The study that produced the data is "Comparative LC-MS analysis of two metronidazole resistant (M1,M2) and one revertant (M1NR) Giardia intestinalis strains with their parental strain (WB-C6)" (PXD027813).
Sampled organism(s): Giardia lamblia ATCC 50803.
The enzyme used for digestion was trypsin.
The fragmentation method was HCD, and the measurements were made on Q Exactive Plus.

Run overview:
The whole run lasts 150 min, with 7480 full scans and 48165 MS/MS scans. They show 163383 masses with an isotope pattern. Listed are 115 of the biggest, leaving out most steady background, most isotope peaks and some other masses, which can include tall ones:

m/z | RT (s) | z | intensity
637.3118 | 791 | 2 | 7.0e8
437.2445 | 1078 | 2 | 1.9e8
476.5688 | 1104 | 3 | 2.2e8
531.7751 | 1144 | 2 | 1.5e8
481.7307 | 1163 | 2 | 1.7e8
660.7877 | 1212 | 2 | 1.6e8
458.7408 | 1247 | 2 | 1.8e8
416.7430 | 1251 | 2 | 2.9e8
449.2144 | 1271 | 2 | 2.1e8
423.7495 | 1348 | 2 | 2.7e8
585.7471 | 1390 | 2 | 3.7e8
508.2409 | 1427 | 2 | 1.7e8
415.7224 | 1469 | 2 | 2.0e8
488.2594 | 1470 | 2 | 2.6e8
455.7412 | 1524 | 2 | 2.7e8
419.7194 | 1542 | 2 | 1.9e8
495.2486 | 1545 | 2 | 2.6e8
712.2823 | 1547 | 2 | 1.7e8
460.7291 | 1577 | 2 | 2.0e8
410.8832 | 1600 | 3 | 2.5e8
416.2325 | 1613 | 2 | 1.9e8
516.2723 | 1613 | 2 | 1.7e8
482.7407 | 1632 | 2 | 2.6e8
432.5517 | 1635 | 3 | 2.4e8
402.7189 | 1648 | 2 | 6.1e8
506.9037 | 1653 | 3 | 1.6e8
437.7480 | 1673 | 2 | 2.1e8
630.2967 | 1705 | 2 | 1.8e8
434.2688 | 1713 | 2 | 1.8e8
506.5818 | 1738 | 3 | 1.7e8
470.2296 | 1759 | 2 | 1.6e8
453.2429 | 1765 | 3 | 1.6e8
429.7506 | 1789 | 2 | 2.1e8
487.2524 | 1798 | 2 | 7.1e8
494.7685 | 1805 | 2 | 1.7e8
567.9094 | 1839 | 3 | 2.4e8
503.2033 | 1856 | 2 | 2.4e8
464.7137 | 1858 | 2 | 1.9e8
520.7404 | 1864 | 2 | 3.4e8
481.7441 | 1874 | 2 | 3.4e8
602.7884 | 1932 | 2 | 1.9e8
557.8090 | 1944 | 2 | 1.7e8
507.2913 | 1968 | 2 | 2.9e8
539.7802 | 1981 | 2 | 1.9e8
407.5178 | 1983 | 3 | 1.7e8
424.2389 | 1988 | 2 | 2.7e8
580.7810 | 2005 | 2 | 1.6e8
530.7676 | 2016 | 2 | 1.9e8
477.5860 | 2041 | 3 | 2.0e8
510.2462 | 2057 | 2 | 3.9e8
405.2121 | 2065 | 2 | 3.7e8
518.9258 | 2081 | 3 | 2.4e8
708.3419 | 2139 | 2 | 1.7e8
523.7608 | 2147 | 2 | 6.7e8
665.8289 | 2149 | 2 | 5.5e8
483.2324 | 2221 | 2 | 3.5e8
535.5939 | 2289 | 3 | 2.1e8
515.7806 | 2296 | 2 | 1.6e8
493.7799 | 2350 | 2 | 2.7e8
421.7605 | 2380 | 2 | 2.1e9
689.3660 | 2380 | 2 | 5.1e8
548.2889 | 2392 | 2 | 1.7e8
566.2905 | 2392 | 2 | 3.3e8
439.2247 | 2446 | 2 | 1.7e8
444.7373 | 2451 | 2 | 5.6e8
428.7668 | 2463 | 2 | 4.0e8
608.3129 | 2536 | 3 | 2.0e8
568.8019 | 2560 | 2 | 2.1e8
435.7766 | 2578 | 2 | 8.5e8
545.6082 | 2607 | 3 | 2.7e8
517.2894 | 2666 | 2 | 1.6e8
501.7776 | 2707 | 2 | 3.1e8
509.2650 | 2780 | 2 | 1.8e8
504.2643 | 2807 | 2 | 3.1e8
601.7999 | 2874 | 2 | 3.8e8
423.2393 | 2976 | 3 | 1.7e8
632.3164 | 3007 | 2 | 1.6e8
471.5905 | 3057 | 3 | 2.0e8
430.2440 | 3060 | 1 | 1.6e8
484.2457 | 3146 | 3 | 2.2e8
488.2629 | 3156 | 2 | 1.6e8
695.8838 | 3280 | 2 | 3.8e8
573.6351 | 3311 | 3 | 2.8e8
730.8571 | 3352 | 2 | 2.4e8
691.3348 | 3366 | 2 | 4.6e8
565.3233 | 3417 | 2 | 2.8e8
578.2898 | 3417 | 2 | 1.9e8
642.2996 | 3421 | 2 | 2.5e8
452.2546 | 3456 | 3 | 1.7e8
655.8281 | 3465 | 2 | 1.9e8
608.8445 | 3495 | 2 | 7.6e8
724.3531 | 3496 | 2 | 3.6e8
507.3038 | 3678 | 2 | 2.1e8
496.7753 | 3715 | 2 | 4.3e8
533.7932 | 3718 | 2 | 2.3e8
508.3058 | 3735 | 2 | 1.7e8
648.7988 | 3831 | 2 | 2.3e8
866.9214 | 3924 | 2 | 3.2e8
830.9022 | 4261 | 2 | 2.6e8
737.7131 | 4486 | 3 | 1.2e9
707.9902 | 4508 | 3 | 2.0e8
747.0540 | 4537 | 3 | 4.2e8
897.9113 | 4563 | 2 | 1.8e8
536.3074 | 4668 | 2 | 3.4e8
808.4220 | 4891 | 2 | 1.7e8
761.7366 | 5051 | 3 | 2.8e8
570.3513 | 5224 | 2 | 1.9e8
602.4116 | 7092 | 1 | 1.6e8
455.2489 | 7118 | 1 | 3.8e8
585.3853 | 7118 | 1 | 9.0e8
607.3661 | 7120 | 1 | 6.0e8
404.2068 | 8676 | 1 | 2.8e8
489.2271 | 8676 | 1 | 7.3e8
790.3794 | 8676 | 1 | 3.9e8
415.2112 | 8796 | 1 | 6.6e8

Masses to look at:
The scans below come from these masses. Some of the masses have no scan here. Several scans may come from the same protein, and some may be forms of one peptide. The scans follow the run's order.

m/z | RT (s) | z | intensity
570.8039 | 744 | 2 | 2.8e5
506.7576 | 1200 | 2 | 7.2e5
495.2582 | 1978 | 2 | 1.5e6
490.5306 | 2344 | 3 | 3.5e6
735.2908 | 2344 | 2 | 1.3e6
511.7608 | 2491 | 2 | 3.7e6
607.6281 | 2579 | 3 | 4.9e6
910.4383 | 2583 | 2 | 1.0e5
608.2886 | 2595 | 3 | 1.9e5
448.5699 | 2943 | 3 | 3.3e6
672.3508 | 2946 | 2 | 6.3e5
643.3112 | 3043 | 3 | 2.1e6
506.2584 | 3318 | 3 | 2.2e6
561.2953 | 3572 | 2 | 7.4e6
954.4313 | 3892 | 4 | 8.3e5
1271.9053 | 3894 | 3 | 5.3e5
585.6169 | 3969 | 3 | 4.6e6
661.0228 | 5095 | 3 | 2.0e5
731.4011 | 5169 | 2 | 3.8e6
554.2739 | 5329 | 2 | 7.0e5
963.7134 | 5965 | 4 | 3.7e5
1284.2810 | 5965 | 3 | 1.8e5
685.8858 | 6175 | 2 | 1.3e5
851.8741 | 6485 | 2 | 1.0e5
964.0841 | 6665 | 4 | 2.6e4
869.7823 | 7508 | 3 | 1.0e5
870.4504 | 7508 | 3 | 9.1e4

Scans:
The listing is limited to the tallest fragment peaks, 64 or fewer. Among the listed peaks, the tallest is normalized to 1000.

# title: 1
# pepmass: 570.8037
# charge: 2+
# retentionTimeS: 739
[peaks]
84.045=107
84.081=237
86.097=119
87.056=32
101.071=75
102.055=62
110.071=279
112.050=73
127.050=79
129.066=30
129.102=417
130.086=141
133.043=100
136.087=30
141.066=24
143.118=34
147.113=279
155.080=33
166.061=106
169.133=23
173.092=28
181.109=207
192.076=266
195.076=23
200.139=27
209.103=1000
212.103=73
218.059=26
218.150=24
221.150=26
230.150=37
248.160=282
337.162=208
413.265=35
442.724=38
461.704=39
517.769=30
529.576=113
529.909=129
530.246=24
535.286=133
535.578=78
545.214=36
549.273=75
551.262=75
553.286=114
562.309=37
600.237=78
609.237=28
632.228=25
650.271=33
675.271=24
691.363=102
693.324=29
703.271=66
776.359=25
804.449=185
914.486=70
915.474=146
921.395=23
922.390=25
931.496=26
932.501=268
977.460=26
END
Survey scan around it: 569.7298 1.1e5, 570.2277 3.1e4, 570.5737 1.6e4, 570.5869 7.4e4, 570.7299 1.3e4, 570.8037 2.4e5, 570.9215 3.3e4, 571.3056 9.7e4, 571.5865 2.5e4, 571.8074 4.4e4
Call: AHQIENTVTK
Confidence in the match: 0.99
Interpreted peaks:
ion	m/z
y1	147.11
y2	248.16
y6	691.36
y7	804.45
y8	932.50
y9^2	535.29
b2	209.10
b3	337.16
y1-H2O	129.10
y1-NH3	130.09
y2-H2O	230.15
y8-H2O	914.49
y8-NH3	915.47
b9-NH3	977.46
a2	181.11
Imm-E-H2O	84.05
Imm-K-NH3	84.08
Imm-L/I	86.10
Imm-N	87.06
Imm-Q	101.07
Imm-E	102.06
Imm-H	110.07

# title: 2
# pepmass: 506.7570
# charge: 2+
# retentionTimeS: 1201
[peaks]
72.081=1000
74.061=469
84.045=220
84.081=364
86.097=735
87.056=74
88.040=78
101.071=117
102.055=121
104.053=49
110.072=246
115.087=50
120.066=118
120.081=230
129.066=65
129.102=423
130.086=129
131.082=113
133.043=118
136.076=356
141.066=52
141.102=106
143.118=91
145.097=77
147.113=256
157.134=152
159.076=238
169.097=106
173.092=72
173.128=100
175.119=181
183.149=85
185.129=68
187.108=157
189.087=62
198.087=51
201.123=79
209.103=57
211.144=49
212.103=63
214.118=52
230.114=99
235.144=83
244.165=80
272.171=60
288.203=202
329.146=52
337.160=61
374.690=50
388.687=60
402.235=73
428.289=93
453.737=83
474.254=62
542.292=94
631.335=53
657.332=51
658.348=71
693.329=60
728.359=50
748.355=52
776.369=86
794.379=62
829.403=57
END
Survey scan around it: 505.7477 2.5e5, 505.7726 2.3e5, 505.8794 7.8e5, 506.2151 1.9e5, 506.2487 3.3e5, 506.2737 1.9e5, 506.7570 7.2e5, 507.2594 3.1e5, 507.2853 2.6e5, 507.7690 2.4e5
Against scan 1, the neutral mass is about 128.09 Da lighter. The peaks in common include scan 1's b2 and b3. Shifted by that mass: that scan's y2 to 120.07 (y1 here).
Call: AHQIENTVT
Confidence in the match: 0.65
Interpreted peaks:
ion	m/z
y1	120.07
b2	209.10
b3	337.16
b6	693.33
b7	794.38
y1-H2O	102.06
y2-H2O	201.12
b7-H2O	776.37
b7-H2O^2	388.69
Imm-V	72.08
Imm-T	74.06
Imm-E-H2O	84.05
Imm-L/I	86.10
Imm-N	87.06
Imm-Q	101.07
Imm-H	110.07

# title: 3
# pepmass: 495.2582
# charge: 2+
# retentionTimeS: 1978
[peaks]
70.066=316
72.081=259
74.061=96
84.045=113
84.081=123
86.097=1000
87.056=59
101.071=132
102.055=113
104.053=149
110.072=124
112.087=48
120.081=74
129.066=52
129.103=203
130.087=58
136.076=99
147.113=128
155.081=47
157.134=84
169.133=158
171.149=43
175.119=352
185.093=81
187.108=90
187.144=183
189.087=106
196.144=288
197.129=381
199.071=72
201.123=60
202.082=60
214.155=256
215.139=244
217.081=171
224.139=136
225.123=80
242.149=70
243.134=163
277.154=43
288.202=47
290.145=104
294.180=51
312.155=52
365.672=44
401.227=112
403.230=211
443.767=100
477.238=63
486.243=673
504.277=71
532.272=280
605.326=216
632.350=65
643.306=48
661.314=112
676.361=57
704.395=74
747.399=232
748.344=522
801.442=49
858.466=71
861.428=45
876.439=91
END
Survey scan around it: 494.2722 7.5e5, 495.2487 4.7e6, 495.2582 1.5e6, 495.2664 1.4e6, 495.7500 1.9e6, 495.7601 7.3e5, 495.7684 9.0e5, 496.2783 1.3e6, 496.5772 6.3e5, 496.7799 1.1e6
Call: MGPVTTEVR
Confidence in the match: 0.99
Interpreted peaks:
ion	m/z
y1	175.12
y3	403.23
y4	504.28
y5	605.33
y6	704.40
y7	801.44
y7^2	401.23
y8	858.47
b5	486.24
Imm-P	70.07
Imm-V	72.08
Imm-T	74.06
Imm-E-H2O	84.05
Imm-E	102.06
Imm-M	104.05
Imm-R-NH3	112.09

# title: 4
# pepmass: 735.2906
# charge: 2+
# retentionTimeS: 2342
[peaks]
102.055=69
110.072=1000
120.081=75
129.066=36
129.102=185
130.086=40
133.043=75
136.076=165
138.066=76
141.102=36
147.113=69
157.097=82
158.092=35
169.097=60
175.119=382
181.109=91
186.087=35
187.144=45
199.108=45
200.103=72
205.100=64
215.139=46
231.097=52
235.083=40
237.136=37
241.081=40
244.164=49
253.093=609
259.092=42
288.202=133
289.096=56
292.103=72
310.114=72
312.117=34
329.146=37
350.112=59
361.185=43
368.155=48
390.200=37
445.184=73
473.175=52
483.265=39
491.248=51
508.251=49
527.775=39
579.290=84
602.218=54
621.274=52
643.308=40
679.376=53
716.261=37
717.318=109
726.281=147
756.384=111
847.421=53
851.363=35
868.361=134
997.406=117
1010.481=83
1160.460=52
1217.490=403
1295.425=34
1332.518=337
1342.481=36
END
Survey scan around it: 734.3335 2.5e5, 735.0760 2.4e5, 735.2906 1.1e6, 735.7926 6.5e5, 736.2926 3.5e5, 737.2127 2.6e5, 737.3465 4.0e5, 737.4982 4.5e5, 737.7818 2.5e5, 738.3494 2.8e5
Call: HDGYEC(cam)EAFADR
Confidence in the match: 0.99
Interpreted peaks:
ion	m/z
y1	175.12
y3	361.19
y4	508.25
y5	579.29
y7	868.36
y8	997.41
y9	1160.46
y10	1217.49
y11	1332.52
b2	253.09
b3	310.11
b4	473.18
b5	602.22
y1-NH3	158.09
b2-H2O	235.08
b3-H2O	292.10
a4	445.18
prec-H2O^2	726.28
Imm-E	102.06
Imm-H	110.07
Imm-F	120.08
Imm-C(cam)	133.04
Imm-Y	136.08
Further peaks fit a co-eluting peptide: EEAQYNELTNEK, charge 2, m/z 734.33; its peaks: y1 147.11, b2 259.09, y3 390.20, y4 491.25, y7 847.42, y8 1010.48

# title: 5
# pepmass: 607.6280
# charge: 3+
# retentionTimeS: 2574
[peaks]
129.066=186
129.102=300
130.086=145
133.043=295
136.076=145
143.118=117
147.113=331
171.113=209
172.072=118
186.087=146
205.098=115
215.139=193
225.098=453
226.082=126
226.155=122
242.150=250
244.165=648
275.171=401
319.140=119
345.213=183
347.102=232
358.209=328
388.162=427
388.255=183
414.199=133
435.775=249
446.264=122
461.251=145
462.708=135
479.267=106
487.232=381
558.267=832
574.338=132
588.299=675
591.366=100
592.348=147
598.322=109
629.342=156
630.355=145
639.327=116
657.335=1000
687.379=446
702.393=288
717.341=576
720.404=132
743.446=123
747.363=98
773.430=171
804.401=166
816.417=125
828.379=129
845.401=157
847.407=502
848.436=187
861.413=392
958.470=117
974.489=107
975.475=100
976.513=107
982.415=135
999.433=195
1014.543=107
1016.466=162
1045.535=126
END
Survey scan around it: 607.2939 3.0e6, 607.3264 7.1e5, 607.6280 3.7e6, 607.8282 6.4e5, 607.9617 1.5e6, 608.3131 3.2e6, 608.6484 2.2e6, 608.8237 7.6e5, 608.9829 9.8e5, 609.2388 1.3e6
Call: SHYVAVFGNQETENPK via the M+1 peak
Confidence in the match: 0.99
Interpreted peaks:
ion	m/z
y1	147.11
y2	244.17
y3	358.21
y5	588.30
y6	717.34
y7	845.40
y9	1016.47
b2	225.10
b3	388.16
b4	487.23
b5	558.27
b6	657.34
b7	804.40
b9	975.48
y1-H2O	129.10
y1-NH3	130.09
y2-H2O	226.16
y7-NH3	828.38
y7-H2O^2	414.20
y9-NH3	999.43
b6-H2O	639.33
a6	629.34
int VA-CO	143.12
int VA	171.11
int GN	172.07
int FG	205.10
int FGN	319.14
Imm-Y	136.08

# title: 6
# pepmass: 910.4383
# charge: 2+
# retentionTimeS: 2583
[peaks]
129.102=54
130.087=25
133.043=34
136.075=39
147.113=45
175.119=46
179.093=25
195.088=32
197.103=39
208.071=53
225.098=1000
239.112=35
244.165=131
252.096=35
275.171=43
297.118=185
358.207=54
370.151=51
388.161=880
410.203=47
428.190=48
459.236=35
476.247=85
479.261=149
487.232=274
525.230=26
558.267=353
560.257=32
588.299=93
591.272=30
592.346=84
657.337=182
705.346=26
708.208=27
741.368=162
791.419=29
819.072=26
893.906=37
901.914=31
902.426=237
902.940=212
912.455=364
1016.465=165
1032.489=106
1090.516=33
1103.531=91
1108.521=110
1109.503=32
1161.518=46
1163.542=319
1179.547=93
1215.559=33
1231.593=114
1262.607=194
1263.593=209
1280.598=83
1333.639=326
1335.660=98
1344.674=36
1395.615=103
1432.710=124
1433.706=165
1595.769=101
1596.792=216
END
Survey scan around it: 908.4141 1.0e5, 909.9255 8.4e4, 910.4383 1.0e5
Call: SHYVAVFGNQETENPK
Confidence in the match: 0.99
Interpreted peaks:
ion	m/z
y1	147.11
y2	244.17
y3	358.21
y5	588.30
y9	1016.47
y10	1163.54
y11	1262.61
y13	1432.71
y14	1595.77
b2	225.10
b3	388.16
b4	487.23
b5	558.27
b6	657.34
b10	1103.53
y1-H2O	129.10
y1-NH3	130.09
b3-H2O	370.15
a2	197.10
a4	459.24
prec-NH3^2	901.91
Imm-Y	136.08
y13 iso1	1433.71

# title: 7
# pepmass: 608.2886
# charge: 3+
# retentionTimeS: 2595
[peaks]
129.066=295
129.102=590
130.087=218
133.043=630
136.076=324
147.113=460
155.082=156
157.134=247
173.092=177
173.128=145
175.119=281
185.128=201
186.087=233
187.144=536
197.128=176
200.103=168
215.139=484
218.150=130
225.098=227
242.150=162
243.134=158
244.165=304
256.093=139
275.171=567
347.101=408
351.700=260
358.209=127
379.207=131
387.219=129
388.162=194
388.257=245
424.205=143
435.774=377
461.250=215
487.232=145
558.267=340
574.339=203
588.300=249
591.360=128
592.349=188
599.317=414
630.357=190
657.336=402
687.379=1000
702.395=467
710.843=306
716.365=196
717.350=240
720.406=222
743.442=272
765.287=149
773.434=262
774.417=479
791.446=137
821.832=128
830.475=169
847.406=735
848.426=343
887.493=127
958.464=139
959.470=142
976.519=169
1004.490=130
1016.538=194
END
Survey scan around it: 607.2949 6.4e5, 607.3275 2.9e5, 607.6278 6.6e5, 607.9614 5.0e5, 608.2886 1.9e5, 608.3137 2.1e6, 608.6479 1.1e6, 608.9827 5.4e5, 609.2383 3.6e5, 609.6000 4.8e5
Call: SHYVAVFGN(deam)QETENPK via the M+2 peak
Confidence in the match: 0.70
Not ruled out: SHYVAVFGNQ(deam)ETENPK via the M+2 peak 0.20
Interpreted peaks under the best match:
ion	m/z
y1	147.11
y2	244.17
y3	358.21
y5	588.30
b2	225.10
b3	388.16
b4	487.23
b5	558.27
b6	657.34
y1-H2O	129.10
y1-NH3	130.09
Imm-Y	136.08

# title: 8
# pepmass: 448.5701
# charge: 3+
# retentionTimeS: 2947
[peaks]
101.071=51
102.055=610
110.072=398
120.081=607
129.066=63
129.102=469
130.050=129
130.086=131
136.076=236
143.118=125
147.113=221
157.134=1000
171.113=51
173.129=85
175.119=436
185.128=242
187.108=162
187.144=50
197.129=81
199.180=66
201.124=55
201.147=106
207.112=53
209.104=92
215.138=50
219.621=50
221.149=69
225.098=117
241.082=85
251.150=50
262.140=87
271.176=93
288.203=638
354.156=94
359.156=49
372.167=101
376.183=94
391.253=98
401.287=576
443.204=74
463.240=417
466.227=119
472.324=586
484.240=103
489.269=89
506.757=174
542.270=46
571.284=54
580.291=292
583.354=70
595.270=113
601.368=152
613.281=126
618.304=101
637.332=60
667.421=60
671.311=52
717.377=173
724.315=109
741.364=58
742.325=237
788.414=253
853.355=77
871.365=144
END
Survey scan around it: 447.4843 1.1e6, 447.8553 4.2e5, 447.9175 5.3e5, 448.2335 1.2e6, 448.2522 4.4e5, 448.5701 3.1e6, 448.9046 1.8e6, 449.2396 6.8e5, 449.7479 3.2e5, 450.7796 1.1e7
Call: ALFSHAVEINDK
Confidence in the match: 0.99
Interpreted peaks:
ion	m/z
y1	147.11
y2	262.14
y3	376.18
y4	489.27
y5	618.30
y6	717.38
y7	788.41
y8^2	463.24
y9^2	506.76
y10^2	580.29
b2	185.13
y1-H2O	129.10
y1-NH3	130.09
y3-NH3	359.16
y10-H2O^2	571.28
a2	157.13
int FSH-H2O	354.16
int FSH	372.17
int FSHA	443.20
Imm-E	102.06
Imm-H	110.07
Imm-F	120.08

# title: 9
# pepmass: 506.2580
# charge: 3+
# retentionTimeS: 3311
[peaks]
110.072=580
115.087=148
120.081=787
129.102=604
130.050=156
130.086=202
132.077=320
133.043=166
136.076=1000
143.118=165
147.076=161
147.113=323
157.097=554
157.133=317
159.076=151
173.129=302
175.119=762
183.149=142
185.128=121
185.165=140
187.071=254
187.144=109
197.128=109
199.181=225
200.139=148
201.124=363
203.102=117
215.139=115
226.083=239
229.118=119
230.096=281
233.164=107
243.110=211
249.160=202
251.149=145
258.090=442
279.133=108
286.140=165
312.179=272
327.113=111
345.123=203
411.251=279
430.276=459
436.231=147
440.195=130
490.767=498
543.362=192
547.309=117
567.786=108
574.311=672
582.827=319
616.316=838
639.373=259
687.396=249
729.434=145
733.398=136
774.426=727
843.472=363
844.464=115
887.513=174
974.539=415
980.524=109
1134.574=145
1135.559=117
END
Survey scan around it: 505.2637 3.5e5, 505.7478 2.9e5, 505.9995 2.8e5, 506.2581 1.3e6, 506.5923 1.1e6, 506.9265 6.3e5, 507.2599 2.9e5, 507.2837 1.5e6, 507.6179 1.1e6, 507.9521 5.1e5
Call: VGEPC(cam)SISIYVHR
Confidence in the match: 0.99
Interpreted peaks:
ion	m/z
y1	175.12
y2	312.18
y3	411.25
y4	574.31
y5	687.40
y6	774.43
y7	887.51
y8	974.54
y9	1134.57
y9^2	567.79
y10^2	616.32
b2	157.10
b3	286.14
a2	129.10
int GE-CO	159.08
int SI-CO	173.13
int GE	187.07
int SI	201.12
int PC(cam)-CO	230.10
int PC(cam)	258.09
int PC(cam)S-H2O	327.11
int PC(cam)S	345.12
Imm-H	110.07
Imm-C(cam)	133.04
Imm-Y	136.08

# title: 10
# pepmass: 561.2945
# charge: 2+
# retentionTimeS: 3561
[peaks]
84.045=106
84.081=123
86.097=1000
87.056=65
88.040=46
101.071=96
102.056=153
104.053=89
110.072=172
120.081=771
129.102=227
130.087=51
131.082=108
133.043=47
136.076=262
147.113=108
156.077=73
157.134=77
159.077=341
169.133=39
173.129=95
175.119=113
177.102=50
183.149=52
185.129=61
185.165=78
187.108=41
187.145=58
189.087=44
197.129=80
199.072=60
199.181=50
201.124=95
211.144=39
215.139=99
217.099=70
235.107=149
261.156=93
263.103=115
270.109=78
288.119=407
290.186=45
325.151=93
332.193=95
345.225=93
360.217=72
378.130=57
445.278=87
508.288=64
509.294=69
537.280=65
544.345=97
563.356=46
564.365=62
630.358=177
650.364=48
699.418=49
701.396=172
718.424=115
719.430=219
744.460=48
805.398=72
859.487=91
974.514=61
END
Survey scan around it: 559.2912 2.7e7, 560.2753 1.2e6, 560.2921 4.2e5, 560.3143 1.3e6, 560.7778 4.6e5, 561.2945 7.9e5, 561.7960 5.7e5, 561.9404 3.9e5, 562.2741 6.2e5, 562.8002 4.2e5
Call: FDDSIVLANK
Confidence in the match: 0.99
Interpreted peaks:
ion	m/z
y1	147.11
y2	261.16
y3	332.19
y4	445.28
y5	544.35
y7	744.46
y8	859.49
y9	974.51
b2	263.10
b3	378.13
y1-H2O	129.10
y1-NH3	130.09
a2	235.11
Imm-K-NH3	84.08
Imm-L/I	86.10
Imm-N	87.06
Imm-D	88.04
Imm-F	120.08
Further peaks fit a co-eluting peptide: ESAMAGLDGLR, charge 2, m/z 560.28; its peaks: y1 175.12, b3 288.12, y3 345.23, y6 630.36, y7 701.40

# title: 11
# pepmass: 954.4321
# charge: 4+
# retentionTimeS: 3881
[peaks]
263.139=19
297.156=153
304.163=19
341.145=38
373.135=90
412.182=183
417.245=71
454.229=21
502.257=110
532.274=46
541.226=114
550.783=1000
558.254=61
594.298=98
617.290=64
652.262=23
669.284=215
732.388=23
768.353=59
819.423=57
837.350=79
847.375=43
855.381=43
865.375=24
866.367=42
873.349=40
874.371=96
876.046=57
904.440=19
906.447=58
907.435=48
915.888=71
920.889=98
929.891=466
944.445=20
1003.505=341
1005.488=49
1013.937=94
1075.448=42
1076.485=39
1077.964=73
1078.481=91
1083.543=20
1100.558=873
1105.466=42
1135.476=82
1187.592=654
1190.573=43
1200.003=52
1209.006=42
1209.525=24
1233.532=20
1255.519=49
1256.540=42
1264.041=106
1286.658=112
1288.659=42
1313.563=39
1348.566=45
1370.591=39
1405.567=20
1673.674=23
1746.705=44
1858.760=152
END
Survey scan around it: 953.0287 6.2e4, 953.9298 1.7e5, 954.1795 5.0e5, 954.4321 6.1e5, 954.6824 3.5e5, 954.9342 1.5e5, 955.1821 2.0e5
Call: LPDQYTEEEQHSTDGQPAQDEQVSPPSSSIDIER via the M+2 peak
Confidence in the match: 0.98
Interpreted peaks:
ion	m/z
y2	304.16
y3	417.25
y4	532.27
y6	732.39
y7	819.42
y8	906.45
y9	1003.51
y9^2	502.26
y10	1100.56
y10^2	550.78
y11	1187.59
y11^2	594.30
y12	1286.66
b4	454.23
b5	617.29
b7	847.38
b9	1105.47
b10	1233.53
b11	1370.59
b14	1673.67
b14^2	837.35
b16	1858.76
b16^2	929.89
b18^2	1013.94
b19^2	1077.96
b20^2	1135.48
b21^2	1200.00
b22^2	1264.04
b23^2	1313.56
y10-NH3	1083.54
b16-H2O^2	920.89
b22-NH3^2	1255.52
b24-NH3^2	1348.57
int QPA	297.16
int PDQ	341.15
int QDE	373.14
int PAQD	412.18
int PAQDE	541.23
int PAQDEQ	669.28

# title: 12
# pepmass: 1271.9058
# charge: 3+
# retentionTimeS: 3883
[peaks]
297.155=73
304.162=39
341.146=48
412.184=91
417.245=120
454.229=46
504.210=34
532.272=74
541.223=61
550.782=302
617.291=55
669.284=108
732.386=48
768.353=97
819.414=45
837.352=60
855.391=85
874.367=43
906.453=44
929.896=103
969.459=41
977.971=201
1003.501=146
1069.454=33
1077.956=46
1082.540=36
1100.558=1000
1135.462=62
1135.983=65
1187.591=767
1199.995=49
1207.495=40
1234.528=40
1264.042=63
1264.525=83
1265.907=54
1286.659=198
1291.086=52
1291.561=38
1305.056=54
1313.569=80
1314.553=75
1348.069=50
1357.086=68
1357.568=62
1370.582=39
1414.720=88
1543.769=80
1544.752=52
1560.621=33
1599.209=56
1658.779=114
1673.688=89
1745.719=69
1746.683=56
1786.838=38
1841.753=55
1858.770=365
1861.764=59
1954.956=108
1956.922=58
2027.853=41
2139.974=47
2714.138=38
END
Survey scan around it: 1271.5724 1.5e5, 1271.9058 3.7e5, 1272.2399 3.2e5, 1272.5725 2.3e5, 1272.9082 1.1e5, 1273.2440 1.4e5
Call: LPDQYTEEEQHSTDGQPAQDEQVSPPSSSIDIER via the M+1 peak
Confidence in the match: 0.99
Interpreted peaks:
ion	m/z
y2	304.16
y3	417.25
y4	532.27
y6	732.39
y7	819.41
y8	906.45
y9	1003.50
y10	1100.56
y10^2	550.78
y11	1187.59
y12	1286.66
y13	1414.72
y14	1543.77
y15	1658.78
y16	1786.84
y18	1954.96
y18^2	977.97
y20	2139.97
b4	454.23
b5	617.29
b11	1370.58
b14	1673.69
b14^2	837.35
b16	1858.77
b16^2	929.90
b19^2	1077.96
b20^2	1135.46
b21^2	1200.00
b22^2	1264.04
b23^2	1313.57
b24^2	1357.09
y10-H2O	1082.54
y18-NH3^2	969.46
b16-NH3	1841.75
b19-NH3^2	1069.45
b23-NH3^2	1305.06
b24-H2O^2	1348.07
prec-NH3^3	1265.91
int QPA	297.16
int PDQ	341.15
int PAQD	412.18
int PDQY	504.21
int PAQDE	541.22
int PAQDEQ	669.28

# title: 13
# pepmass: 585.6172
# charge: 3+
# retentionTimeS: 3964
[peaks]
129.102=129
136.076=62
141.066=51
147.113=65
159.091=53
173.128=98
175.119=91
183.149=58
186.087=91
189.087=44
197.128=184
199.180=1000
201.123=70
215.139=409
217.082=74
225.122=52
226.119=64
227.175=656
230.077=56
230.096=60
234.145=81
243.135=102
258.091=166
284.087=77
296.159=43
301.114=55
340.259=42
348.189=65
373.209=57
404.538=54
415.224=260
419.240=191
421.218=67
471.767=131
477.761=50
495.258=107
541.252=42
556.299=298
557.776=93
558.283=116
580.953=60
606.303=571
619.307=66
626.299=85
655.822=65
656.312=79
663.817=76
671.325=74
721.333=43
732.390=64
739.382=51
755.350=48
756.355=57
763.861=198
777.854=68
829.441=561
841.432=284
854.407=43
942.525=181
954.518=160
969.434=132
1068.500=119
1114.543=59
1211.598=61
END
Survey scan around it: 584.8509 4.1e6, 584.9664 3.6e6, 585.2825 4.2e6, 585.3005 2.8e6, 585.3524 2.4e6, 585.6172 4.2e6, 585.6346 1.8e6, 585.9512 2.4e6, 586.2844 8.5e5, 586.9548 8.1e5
Call: ELANDPC(cam)LGLDHPFR via the M+1 peak
Confidence in the match: 0.99
Interpreted peaks:
ion	m/z
y1	175.12
y3	419.24
y4	556.30
y5	671.33
y7	841.43
y7^2	421.22
y8	954.52
y8^2	477.76
y9	1114.54
y9^2	557.78
y10	1211.60
y10^2	606.30
y11^2	663.82
y13^2	756.36
b2	243.14
b2-H2O	225.12
b3-H2O	296.16
a2	215.14
int AND	301.11

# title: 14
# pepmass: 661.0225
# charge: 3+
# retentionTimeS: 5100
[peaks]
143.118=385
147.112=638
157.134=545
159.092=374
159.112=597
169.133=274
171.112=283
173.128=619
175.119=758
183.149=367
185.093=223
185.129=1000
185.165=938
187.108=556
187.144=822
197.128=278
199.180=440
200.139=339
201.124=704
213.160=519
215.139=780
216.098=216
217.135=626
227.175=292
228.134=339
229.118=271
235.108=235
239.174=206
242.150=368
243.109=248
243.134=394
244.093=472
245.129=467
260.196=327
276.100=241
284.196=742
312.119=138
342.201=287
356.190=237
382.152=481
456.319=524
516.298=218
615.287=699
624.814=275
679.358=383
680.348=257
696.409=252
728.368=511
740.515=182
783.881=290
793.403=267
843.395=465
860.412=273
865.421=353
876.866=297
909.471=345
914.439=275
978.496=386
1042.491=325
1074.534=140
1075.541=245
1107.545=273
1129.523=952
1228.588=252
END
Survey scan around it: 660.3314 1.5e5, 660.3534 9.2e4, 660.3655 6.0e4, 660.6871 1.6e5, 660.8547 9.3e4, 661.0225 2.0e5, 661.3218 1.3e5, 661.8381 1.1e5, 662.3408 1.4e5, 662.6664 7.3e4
Call: LAVIQNLVSGAADISSEHR via the M+1 peak
Confidence in the match: 0.99
Interpreted peaks:
ion	m/z
y1	175.12
y5	615.29
y6	728.37
y7	843.40
y8	914.44
y10	1042.49
y11	1129.52
y12	1228.59
b2	185.13
b3	284.20
y15-NH3^2	783.88
a2	157.13
int SGA	216.10
int IQN	356.19

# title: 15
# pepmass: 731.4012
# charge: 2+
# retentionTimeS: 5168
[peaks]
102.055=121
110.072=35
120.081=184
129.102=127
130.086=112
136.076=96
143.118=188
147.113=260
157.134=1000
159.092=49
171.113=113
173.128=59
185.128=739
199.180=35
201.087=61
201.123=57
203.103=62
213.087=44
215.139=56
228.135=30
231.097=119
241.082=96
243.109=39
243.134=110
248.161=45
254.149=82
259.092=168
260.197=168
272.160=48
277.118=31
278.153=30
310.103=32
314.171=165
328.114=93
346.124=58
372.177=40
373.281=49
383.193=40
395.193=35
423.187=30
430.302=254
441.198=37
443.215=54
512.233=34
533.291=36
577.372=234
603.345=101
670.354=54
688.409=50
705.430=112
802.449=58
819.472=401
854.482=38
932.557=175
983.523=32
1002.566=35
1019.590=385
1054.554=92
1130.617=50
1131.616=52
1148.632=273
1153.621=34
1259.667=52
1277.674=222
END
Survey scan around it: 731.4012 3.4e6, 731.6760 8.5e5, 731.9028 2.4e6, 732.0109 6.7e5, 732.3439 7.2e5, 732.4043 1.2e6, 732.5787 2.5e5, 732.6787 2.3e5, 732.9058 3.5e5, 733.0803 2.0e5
Call: ALEESLNQFGLLK
Confidence in the match: 0.99
Interpreted peaks:
ion	m/z
y1	147.11
y2	260.20
y3	373.28
y4	430.30
y5	577.37
y6	705.43
y7	819.47
y8	932.56
y9	1019.59
y10	1148.63
y11	1277.67
b2	185.13
b3	314.17
b4	443.22
y1-H2O	129.10
y1-NH3	130.09
y6-NH3	688.41
y7-NH3	802.45
y9-NH3	1002.57
y10-H2O	1130.62
y11-H2O	1259.67
b5-H2O	512.23
a2	157.13
int GL-CO	143.12
int GL	171.11
int SL-CO	173.13
int SL	201.12
int LE-CO	215.14
int LN	228.14
int EE-CO	231.10
int EE-H2O	241.08
int NQ	243.11
int LE	243.13
int EE	259.09
int EES-H2O	328.11
int EES	346.12
int LEE	372.18
Imm-E	102.06
Imm-F	120.08
y10-H2O iso1	1131.62

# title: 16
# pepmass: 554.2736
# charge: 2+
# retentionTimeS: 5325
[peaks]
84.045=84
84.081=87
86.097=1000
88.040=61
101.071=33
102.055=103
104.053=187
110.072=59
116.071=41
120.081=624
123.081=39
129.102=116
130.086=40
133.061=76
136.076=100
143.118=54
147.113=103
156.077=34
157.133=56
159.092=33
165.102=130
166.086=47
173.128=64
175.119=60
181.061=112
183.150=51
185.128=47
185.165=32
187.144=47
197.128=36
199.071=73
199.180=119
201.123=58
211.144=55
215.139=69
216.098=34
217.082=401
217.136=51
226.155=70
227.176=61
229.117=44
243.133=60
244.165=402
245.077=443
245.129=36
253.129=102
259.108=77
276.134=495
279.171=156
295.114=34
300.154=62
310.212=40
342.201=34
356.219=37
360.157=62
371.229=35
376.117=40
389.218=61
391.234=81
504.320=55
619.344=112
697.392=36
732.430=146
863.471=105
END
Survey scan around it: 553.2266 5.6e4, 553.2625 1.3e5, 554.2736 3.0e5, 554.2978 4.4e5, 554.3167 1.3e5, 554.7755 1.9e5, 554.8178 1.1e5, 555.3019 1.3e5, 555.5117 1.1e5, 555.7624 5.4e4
Call: DEMLDLFPK
Confidence in the match: 0.99
Interpreted peaks:
ion	m/z
y1	147.11
y2	244.17
y3	391.23
y4	504.32
y5	619.34
y6	732.43
y7	863.47
b2	245.08
b3	376.12
y1-H2O	129.10
y1-NH3	130.09
y2-H2O	226.16
a1	88.04
a2	217.08
int LD-CO	201.12
int FP-CO	217.14
int LD	229.12
int FP	245.13
int LDL	342.20
int MLD	360.16
Imm-E-H2O	84.05
Imm-K-NH3	84.08
Imm-L/I	86.10
Imm-E	102.06
Imm-M	104.05
Imm-F	120.08

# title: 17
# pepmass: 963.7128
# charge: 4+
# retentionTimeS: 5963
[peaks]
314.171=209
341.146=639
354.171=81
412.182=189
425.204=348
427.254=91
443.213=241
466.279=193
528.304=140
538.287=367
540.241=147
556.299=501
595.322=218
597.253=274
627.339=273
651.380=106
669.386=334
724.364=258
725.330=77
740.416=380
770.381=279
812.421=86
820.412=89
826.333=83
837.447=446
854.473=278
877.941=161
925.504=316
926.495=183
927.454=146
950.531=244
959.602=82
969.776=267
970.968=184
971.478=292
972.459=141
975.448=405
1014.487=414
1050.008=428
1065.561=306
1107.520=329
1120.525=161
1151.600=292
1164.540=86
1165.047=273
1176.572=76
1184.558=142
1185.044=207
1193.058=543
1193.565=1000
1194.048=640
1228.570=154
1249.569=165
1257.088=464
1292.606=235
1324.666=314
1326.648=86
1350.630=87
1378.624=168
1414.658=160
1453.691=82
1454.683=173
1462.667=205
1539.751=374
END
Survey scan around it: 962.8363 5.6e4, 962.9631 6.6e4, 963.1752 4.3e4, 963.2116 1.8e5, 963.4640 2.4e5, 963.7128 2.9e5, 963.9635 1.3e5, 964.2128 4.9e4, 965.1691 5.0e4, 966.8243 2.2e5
Call: ELEALLAGGAPAGDAGAGNDASSTNVSQMQDILEEYKR via the M+3 peak
Confidence in the match: 0.99
Interpreted peaks:
ion	m/z
y3	466.28
y4	595.32
y5	724.36
y6	837.45
y7	950.53
y8	1065.56
y10	1324.67
y12	1539.75
y12^2	770.38
y15^2	927.45
y16^2	970.97
y17^2	1014.49
y18^2	1050.01
y19^2	1107.52
y20^2	1164.54
y21^2	1193.06
y22^2	1228.57
y23^2	1257.09
y24^2	1292.61
y26^2	1378.62
y28^2	1462.67
y28^3	975.45
b4	443.21
b5	556.30
b6	669.39
b7	740.42
b9	854.47
b10	925.50
y6-NH3	820.41
y9-NH3	1176.57
y21-NH3^2	1184.56
y28-H2O^2	1453.69
b3-H2O	354.17
b4-H2O	425.20
b5-H2O	538.29
b6-H2O	651.38
a5	528.30
int LEA	314.17
int PAGD	341.15
int PAGDA	412.18
int LEAL	427.25
y20^2 iso1	1165.05
y21^2 iso1	1193.57

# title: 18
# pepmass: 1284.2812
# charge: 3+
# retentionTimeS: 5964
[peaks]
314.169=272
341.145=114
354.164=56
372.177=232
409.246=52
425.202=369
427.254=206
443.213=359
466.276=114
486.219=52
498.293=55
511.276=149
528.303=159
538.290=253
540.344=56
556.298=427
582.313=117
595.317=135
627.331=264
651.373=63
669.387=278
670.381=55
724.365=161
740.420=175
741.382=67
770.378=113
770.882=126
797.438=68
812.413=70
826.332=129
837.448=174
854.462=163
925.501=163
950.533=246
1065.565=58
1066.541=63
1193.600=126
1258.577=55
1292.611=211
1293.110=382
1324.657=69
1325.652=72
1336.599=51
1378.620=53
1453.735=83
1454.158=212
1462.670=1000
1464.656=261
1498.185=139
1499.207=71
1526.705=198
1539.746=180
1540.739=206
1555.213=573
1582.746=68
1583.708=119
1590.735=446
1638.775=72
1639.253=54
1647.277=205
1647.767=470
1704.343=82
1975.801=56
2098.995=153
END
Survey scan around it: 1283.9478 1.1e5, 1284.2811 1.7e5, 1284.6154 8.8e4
Call: ELEALLAGGAPAGDAGAGNDASSTNVSQMQDILEEYKR via the M+2 peak
Confidence in the match: 0.99
Interpreted peaks:
ion	m/z
y3	466.28
y4	595.32
y5	724.37
y6	837.45
y7	950.53
y8	1065.57
y9	1193.60
y10	1324.66
y12	1539.75
y12^2	770.38
y18	2099.00
y24^2	1292.61
y26^2	1378.62
y28^2	1462.67
y29^2	1498.19
y30^2	1526.71
y31^2	1555.21
y32^2	1590.74
y33^2	1647.28
b3	372.18
b4	443.21
b5	556.30
b6	669.39
b7	740.42
b8	797.44
b9	854.46
b10	925.50
y28-NH3^2	1454.16
y33-NH3^2	1638.78
b3-H2O	354.16
b4-H2O	425.20
b5-H2O	538.29
b6-H2O	651.37
a5	528.30
int LEA	314.17
int PAGD	341.15
int LEAL	427.25
y12^2 iso1	770.88
y24^2 iso1	1293.11
y10 iso1	1325.65
y12 iso1	1540.74
y33^2 iso1	1647.77

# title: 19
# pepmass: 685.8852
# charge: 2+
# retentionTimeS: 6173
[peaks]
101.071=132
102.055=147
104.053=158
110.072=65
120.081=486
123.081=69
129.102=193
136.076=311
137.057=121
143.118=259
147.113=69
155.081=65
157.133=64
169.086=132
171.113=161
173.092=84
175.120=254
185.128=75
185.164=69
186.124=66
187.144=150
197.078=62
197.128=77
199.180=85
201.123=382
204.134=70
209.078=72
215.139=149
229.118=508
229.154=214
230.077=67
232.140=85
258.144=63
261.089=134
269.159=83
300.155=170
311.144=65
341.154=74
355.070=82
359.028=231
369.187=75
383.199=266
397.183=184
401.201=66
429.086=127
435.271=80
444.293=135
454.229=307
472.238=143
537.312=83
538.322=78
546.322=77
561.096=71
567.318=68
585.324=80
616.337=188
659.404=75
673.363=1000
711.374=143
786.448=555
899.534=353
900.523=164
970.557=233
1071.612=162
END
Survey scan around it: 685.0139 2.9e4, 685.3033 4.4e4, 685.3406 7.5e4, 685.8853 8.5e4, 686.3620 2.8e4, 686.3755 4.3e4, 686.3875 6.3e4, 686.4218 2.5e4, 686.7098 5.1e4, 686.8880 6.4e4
Call: DLATALLGGDVIGR
Confidence in the match: 0.99
Interpreted peaks:
ion	m/z
y1	175.12
y2	232.14
y4	444.29
y6	616.34
y7	673.36
y8	786.45
y9	899.53
y10	970.56
y11	1071.61
b2	229.12
b3	300.16
b4	401.20
b5	472.24
b6	585.32
b4-H2O	383.20
b5-H2O	454.23
b6-H2O	567.32
a2	201.12
int LG-CO	143.12
int AT-H2O	155.08
int LA-CO	157.13
int LG	171.11
int AT	173.09
int LA	185.13
int GGD	230.08

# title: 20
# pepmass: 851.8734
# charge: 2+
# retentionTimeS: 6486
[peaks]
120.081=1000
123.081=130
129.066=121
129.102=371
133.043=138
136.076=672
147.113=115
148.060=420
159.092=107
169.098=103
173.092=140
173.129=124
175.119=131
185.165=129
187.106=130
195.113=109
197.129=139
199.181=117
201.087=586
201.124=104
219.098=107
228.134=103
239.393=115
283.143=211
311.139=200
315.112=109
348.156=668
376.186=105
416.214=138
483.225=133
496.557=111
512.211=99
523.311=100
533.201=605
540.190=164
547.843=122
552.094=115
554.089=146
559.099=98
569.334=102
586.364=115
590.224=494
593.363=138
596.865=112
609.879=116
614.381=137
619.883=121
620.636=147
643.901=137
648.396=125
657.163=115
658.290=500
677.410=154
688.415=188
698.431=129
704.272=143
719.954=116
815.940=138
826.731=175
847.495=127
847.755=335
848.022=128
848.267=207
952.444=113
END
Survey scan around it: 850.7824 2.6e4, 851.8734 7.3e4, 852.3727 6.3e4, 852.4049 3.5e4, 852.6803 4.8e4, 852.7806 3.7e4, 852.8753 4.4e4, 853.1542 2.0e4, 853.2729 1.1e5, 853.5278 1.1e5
Call: AEFYFIDINGPC(cam)GAE
Confidence in the match: 0.85
Interpreted peaks:
ion	m/z
y1	148.06
y2	219.10
y5	533.20
y6	590.22
y7	704.27
b2	201.09
b3	348.16
b5	658.29
a2	173.09
int GA	129.07
int IN	228.13
int FY-CO	283.14
int FY	311.14
int GPC(cam)	315.11
int FID	376.19
Imm-F	120.08
Imm-C(cam)	133.04
Imm-Y	136.08

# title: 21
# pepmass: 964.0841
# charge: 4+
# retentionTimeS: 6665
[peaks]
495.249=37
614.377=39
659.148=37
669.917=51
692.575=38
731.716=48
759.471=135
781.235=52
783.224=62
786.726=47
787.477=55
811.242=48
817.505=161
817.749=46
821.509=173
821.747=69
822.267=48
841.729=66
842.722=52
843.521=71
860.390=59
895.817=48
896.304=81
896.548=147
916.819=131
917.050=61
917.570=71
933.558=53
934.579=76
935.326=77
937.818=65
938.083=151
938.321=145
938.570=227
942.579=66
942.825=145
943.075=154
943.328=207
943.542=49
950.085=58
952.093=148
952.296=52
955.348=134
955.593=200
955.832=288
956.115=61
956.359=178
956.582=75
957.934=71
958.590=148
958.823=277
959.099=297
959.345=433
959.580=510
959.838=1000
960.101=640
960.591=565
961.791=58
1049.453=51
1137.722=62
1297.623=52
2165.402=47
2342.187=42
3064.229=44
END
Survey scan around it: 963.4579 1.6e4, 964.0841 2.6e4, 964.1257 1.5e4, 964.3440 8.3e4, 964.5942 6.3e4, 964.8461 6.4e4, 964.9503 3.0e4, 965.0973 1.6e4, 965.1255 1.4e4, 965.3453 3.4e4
Call: not identified

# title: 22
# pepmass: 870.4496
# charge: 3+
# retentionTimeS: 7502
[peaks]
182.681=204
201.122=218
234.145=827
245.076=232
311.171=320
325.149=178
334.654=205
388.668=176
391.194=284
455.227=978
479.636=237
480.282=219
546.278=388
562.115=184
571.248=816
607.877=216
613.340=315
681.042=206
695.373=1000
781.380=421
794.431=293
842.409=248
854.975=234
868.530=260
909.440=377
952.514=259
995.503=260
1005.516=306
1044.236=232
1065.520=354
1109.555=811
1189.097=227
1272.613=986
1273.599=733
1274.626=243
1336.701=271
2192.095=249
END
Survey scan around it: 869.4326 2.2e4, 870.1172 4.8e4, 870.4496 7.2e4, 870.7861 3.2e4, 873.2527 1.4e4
Call: QQEANPLQISLLYDEAVSQFVSK via the M+2 peak
Confidence in the match: 0.90
Interpreted peaks:
ion	m/z
y2	234.15
y4	480.28
y6	695.37
y7	794.43
y11	1272.61
b5	571.25
b7	781.38
b8	909.44
b10	1109.56
y10-H2O^2	546.28
int IS	201.12
int DE	245.08

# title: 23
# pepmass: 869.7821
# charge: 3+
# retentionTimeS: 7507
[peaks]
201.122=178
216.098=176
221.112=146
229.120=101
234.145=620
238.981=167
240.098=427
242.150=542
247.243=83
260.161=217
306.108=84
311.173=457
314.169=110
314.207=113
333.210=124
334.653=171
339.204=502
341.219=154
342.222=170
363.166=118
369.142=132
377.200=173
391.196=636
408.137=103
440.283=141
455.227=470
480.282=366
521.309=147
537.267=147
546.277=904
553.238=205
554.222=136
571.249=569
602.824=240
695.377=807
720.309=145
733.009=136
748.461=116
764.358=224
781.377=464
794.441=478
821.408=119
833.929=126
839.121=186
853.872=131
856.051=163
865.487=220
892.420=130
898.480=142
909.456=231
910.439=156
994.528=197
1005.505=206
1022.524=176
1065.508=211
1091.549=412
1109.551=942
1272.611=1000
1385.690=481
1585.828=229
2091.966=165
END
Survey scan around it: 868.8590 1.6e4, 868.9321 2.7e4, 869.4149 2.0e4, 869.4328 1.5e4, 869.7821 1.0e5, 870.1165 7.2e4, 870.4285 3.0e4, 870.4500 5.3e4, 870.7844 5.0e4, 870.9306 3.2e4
Call: QQEANPLQISLLYDEAVSQFVSK
Confidence in the match: 0.99
Interpreted peaks:
ion	m/z
y2	234.15
y3	333.21
y4	480.28
y6	695.38
y7	794.44
y8	865.49
y9	994.53
y11	1272.61
y12	1385.69
y14	1585.83
b5	571.25
b7	781.38
b8	909.46
b9	1022.52
b10	1109.55
y10-H2O^2	546.28
b2-NH3	240.10
b3-NH3	369.14
b5-H2O	553.24
b5-NH3	554.22
b7-NH3	764.36
b8-NH3	892.42
b9-NH3	1005.51
b10-H2O	1091.55
int IS	201.12
int SQ	216.10
int LQ	242.15
int ISL	314.21
int PLQ	339.20
int SQF	363.17
int YDE	408.14

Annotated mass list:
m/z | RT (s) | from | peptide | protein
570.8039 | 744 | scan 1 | AHQIENTVTK | Kinesin-3 (A8B4Z7)
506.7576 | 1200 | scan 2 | AHQIENTVT (uncertain) | Kinesin-3 (A8B4Z7), if the peptide is right
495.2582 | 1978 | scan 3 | MGPVTTEVR | Kinesin-3 (A8B4Z7)
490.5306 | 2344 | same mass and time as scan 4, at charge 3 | HDGYEC(cam)EAFADR | Kinesin-3 (A8B4Z7)
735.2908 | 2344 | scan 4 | HDGYEC(cam)EAFADR | Kinesin-3 (A8B4Z7)
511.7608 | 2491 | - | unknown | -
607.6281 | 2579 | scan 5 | SHYVAVFGNQETENPK via the M+1 peak | Kinesin-3 (A8B4Z7)
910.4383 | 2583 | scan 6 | SHYVAVFGNQETENPK | Kinesin-3 (A8B4Z7)
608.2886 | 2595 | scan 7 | SHYVAVFGN(deam)QETENPK via the M+2 peak (uncertain) | Kinesin-3 (A8B4Z7)
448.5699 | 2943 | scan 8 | ALFSHAVEINDK | Kinesin-3 (A8B4Z7)
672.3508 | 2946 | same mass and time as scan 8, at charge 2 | ALFSHAVEINDK | Kinesin-3 (A8B4Z7)
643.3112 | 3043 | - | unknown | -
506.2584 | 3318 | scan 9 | VGEPC(cam)SISIYVHR | Kinesin-3 (A8B4Z7)
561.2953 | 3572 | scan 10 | FDDSIVLANK | Kinesin-3 (A8B4Z7)
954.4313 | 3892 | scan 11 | LPDQYTEEEQHSTDGQPAQDEQVSPPSSSIDIER via the M+2 peak | Kinesin-3 (A8B4Z7)
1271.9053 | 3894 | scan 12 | LPDQYTEEEQHSTDGQPAQDEQVSPPSSSIDIER via the M+1 peak | Kinesin-3 (A8B4Z7)
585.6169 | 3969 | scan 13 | ELANDPC(cam)LGLDHPFR via the M+1 peak | Kinesin-3 (A8B4Z7)
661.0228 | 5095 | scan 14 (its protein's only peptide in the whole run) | LAVIQNLVSGAADISSEHR via the M+1 peak | Uncharacterized protein (A8B3H3) (rests on one peptide)
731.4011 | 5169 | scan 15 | ALEESLNQFGLLK | Kinesin-3 (A8B4Z7)
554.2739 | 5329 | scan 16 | DEMLDLFPK | Kinesin-3 (A8B4Z7)
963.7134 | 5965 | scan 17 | ELEALLAGGAPAGDAGAGNDASSTNVSQMQDILEEYKR via the M+3 peak | Kinesin-3 (A8B4Z7)
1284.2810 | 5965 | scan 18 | ELEALLAGGAPAGDAGAGNDASSTNVSQMQDILEEYKR via the M+2 peak | Kinesin-3 (A8B4Z7)
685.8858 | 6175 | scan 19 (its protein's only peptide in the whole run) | DLATALLGGDVIGR | Uncharacterized protein (A8B3H3) (rests on one peptide)
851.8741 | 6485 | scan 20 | AEFYFIDINGPC(cam)GAE | Kinesin-3 (A8B4Z7)
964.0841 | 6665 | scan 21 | unknown | -
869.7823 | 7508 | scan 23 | QQEANPLQISLLYDEAVSQFVSK | Kinesin-3 (A8B4Z7)
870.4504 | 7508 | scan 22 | QQEANPLQISLLYDEAVSQFVSK via the M+2 peak | Kinesin-3 (A8B4Z7)

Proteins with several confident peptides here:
- Scans 1, 3, 4, 5, 6, 7, 8, 9, 10, 11, 12, 13, 15, 16, 17, 18, 20, 22 and 23: 14 peptides of Kinesin-3 (GL50803_00102101, A8B4Z7). These scans cover residues 348-357, 375-412, 434-446, 479-504, 573-595, 605-638, 654-662, 738-749, 759-773, 836-847, 851-863, 995-1003 and 1012-1026 of its 1026 residues. Scan 2 may belong here too.
- Scans 14 and 19: 2 peptides of Uncharacterized protein (GL50803_00113722, A8B3H3). These scans cover residues 2279-2292 and 3489-3507 of its 3869 residues.